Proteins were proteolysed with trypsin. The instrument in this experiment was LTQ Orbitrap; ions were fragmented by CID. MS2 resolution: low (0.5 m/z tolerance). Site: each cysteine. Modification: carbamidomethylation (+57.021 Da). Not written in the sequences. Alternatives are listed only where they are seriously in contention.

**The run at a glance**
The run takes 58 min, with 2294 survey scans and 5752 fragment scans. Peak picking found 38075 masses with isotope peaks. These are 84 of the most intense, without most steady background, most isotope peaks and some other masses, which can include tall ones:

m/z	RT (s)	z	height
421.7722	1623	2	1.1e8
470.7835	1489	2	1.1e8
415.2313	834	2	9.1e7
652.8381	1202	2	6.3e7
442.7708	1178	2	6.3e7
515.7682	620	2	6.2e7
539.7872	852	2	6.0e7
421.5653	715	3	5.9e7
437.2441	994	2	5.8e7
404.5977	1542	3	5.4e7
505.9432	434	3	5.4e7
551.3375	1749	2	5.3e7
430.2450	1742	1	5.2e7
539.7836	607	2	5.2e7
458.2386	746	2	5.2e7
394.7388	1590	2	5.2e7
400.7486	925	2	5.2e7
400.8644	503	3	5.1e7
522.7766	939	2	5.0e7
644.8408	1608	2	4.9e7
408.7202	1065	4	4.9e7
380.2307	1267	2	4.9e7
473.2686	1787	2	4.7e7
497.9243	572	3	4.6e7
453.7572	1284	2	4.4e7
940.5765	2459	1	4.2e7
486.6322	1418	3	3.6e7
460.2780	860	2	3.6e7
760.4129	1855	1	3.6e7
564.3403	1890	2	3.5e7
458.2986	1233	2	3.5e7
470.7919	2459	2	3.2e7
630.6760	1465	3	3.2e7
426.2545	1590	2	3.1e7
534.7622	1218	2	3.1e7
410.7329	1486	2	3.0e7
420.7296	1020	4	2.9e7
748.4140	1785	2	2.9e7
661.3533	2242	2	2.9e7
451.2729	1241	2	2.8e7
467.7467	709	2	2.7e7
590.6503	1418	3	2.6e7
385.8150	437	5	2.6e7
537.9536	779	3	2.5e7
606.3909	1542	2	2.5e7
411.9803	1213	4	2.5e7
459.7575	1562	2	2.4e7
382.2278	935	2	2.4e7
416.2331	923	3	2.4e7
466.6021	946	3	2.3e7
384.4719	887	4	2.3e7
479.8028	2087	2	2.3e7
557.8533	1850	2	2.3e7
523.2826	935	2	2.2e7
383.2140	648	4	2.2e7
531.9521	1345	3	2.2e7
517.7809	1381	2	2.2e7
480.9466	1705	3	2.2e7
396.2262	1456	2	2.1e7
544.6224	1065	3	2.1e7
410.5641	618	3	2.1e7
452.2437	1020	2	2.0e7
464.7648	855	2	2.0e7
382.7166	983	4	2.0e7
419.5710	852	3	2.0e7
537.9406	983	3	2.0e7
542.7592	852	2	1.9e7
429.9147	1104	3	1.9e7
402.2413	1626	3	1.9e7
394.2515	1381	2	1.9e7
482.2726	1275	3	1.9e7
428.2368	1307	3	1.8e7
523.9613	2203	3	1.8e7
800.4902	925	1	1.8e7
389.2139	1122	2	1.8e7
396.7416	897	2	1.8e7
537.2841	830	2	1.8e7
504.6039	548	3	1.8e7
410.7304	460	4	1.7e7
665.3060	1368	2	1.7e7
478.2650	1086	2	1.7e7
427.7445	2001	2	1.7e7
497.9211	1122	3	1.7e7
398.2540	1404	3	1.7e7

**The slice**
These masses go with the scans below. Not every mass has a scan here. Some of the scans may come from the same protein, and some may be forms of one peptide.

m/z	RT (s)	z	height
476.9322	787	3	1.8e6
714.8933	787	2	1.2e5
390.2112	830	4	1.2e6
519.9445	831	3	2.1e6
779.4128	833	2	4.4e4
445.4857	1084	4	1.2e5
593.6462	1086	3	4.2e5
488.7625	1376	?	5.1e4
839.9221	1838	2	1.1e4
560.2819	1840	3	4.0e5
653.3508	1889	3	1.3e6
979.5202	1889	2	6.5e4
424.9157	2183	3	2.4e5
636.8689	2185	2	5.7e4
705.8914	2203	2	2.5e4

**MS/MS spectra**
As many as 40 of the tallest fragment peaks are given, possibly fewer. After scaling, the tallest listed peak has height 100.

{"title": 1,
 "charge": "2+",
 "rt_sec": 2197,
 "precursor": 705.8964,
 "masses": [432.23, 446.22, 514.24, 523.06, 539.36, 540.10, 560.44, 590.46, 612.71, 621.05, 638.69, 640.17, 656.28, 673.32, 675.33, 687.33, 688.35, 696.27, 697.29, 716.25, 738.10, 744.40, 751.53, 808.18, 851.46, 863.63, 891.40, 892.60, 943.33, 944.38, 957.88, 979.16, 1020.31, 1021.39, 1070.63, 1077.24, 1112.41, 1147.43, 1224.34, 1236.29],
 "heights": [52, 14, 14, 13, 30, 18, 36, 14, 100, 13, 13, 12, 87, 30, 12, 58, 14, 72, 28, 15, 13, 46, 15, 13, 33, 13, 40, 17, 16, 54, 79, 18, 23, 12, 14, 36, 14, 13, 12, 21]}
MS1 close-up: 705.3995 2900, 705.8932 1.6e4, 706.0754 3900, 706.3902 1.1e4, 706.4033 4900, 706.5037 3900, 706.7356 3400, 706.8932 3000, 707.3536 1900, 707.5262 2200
Interpreted peaks:
mz,ion
612.71,y11++
656.28,y12++
432.23,y4
744.40,y7
891.40,y8
1077.24,y10
560.44,y5
851.46,b8
539.36,y10++
673.32,y6
1020.31,y9
446.22,y8++
738.10,b7
1147.43,b11-H2O
1021.39,y9 M+1
1224.34,y11
Candidates, best first:
1) VSFGEFALKSVAR	confident, 99%

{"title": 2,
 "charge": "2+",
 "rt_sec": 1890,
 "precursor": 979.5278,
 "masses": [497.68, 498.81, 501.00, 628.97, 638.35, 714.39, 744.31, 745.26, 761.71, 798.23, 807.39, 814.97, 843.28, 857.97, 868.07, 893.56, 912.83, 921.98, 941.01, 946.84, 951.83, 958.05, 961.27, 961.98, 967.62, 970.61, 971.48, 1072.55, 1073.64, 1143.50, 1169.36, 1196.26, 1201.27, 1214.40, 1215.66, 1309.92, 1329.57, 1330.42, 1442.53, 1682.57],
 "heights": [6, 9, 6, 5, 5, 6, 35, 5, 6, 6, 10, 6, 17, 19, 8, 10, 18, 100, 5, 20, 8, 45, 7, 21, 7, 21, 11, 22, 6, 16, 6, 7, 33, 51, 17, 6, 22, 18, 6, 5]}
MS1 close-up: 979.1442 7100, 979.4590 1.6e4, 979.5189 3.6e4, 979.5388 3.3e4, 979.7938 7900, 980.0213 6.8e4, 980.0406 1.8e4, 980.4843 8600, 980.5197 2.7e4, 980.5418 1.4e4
Interpreted peaks:
mz,ion
921.98,y19++
1214.40,b13
744.31,y7
1329.57,y13
1072.55,y10
970.61,precursor-H2O++
857.97,y17++
1330.42,y13 M+1
912.83,y19-H2O++
843.28,y8
1143.50,y11
971.48,y9
893.56,y18++
807.39,y16++
868.07,b10-H2O
1073.64,y10 M+1
798.23,b9-NH3
1442.53,y14
1682.57,b18
745.26,y7 M+1
Candidates, best first:
1) DGATGNIDAATKVGQLVATR	confident, 99%

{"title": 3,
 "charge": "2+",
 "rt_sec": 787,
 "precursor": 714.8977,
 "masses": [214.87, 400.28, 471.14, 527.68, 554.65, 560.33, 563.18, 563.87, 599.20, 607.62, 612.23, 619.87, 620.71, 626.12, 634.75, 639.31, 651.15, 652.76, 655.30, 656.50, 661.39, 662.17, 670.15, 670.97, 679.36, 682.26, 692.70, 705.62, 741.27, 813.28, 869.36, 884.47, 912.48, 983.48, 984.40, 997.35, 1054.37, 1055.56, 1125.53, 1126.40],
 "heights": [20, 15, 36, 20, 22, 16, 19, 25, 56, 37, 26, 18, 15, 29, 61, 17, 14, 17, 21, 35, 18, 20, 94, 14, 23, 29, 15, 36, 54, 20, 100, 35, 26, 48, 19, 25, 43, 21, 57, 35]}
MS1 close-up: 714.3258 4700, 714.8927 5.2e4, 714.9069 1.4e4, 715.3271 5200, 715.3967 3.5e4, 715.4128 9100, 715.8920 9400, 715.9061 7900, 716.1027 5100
Interpreted peaks:
mz,ion
869.36,b8
670.15,b13++ or y7-H2O
634.75,b12++
599.20,b11++
741.27,b7
607.62,y12++
705.62,precursor-H2O++
626.12,b6
997.35,b9
655.30,y13-H2O++
214.87,b2
527.68,y10-H2O++
Candidates, best first:
1) TLAAIRDQKEAAAA	confident, 99%

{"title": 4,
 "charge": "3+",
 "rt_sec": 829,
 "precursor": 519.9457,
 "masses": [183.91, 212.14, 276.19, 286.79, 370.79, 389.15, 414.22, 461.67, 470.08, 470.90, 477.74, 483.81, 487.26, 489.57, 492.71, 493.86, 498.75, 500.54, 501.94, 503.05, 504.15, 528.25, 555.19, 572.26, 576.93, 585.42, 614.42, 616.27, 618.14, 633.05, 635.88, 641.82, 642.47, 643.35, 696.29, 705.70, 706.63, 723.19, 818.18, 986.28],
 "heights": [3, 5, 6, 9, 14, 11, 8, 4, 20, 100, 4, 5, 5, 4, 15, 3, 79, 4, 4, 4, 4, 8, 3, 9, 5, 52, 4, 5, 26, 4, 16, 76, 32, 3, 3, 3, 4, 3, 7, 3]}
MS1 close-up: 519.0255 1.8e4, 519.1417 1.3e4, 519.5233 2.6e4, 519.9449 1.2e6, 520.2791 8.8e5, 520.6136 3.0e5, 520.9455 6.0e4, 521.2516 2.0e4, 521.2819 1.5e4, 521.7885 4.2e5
Interpreted peaks:
mz,ion
470.90,y9++
641.82,y12++
585.42,y11++
618.14,b5
370.79,y7++
389.15,b3
286.79,y5++
572.26,y5
414.22,y8++
528.25,y10++
818.18,b7
276.19,b2
614.42,b12++
503.05,b4
986.28,b9
555.19,y5-NH3
705.70,y13++
Candidates, best first:
1) M[+15.9949]KLNDLSPAPGSRR	confident, 99%

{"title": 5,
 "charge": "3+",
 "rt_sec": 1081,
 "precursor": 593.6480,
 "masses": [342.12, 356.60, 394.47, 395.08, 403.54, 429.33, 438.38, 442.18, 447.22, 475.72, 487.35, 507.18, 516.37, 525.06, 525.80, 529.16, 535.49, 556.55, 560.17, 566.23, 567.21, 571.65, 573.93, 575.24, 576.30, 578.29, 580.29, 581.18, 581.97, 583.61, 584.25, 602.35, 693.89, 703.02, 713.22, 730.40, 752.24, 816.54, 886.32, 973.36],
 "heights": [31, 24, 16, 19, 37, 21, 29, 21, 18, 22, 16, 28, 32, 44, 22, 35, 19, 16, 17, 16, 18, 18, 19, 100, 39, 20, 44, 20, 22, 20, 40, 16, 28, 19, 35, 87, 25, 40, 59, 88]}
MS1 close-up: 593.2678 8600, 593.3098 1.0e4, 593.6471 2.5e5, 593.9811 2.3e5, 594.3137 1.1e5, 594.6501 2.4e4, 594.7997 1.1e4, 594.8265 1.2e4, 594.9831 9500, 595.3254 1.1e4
Interpreted peaks:
mz,ion
973.36,y10
730.40,y7
886.32,y9
580.29,b11-H2O++
525.06,b10++
816.54,b16++
403.54,b7++
516.37,b10-H2O++
693.89,b14-H2O++
752.24,b15++
475.72,b9++
578.29,b5
703.02,b14++
447.22,b8++
560.17,b5-H2O
487.35,y10++
602.35,y6
Candidates, best first:
1) HTKPNPMSGVQGGIVEK	confident, 99%

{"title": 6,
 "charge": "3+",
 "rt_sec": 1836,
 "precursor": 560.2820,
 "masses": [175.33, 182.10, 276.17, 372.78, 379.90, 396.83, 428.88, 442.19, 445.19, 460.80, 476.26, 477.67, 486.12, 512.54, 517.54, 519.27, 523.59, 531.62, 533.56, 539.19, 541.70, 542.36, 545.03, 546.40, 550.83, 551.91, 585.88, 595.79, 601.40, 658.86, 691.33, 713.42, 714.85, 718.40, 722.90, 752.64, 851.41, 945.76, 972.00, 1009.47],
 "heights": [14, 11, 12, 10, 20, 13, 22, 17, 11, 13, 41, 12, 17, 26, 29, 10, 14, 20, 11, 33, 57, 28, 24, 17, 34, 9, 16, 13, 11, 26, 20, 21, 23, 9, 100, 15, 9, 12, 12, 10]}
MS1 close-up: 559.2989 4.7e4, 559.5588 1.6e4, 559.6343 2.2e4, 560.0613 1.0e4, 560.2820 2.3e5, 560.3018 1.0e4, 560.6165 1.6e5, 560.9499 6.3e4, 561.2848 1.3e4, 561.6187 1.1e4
Interpreted peaks:
mz,ion
722.90,y12++
658.86,y11++ or y5
428.88,b8-H2O++
531.62,y13+++
175.33,y1
460.80,y7++
601.40,y10++
Candidates, best first:
1) SM[+15.9949]QDPLADM[+15.9949]LTRIR	probable, 90%

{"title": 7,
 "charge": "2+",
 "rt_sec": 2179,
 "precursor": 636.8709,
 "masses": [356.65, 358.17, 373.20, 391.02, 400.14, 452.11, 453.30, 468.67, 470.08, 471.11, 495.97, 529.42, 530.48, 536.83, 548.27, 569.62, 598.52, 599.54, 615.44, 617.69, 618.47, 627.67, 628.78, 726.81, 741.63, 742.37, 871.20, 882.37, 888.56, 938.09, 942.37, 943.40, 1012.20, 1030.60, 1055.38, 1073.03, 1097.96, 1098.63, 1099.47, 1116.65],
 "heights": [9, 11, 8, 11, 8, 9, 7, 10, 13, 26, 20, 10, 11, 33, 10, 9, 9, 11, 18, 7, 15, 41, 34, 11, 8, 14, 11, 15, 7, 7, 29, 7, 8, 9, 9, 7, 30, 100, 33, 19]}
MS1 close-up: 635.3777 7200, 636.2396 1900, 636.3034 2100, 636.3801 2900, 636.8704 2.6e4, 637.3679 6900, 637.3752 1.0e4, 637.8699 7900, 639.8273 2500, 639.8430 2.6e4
Interpreted peaks:
mz,ion
1098.63,b10
627.67,precursor-H2O++
1099.47,b10 M+1
536.83,y9++
882.37,b8
742.37,y6-NH3
391.02,y3
373.20,y3-H2O
741.63,y6-H2O
888.56,y7
Candidates, best first:
1) SILAELVRTDR	confident, 99%

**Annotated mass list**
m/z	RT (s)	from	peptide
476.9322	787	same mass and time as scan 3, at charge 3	TLAAIRDQKEAAAA
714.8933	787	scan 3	TLAAIRDQKEAAAA
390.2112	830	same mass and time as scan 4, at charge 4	M[+15.9949]KLNDLSPAPGSRR
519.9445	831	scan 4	M[+15.9949]KLNDLSPAPGSRR
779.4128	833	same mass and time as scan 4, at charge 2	M[+15.9949]KLNDLSPAPGSRR
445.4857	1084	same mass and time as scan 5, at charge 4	HTKPNPMSGVQGGIVEK
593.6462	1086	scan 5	HTKPNPMSGVQGGIVEK
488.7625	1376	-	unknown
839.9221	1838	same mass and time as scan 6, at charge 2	SM[+15.9949]QDPLADM[+15.9949]LTRIR
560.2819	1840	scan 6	SM[+15.9949]QDPLADM[+15.9949]LTRIR
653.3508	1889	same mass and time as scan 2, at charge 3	DGATGNIDAATKVGQLVATR
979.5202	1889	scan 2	DGATGNIDAATKVGQLVATR
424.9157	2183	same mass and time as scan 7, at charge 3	SILAELVRTDR
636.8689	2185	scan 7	SILAELVRTDR
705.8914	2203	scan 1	VSFGEFALKSVAR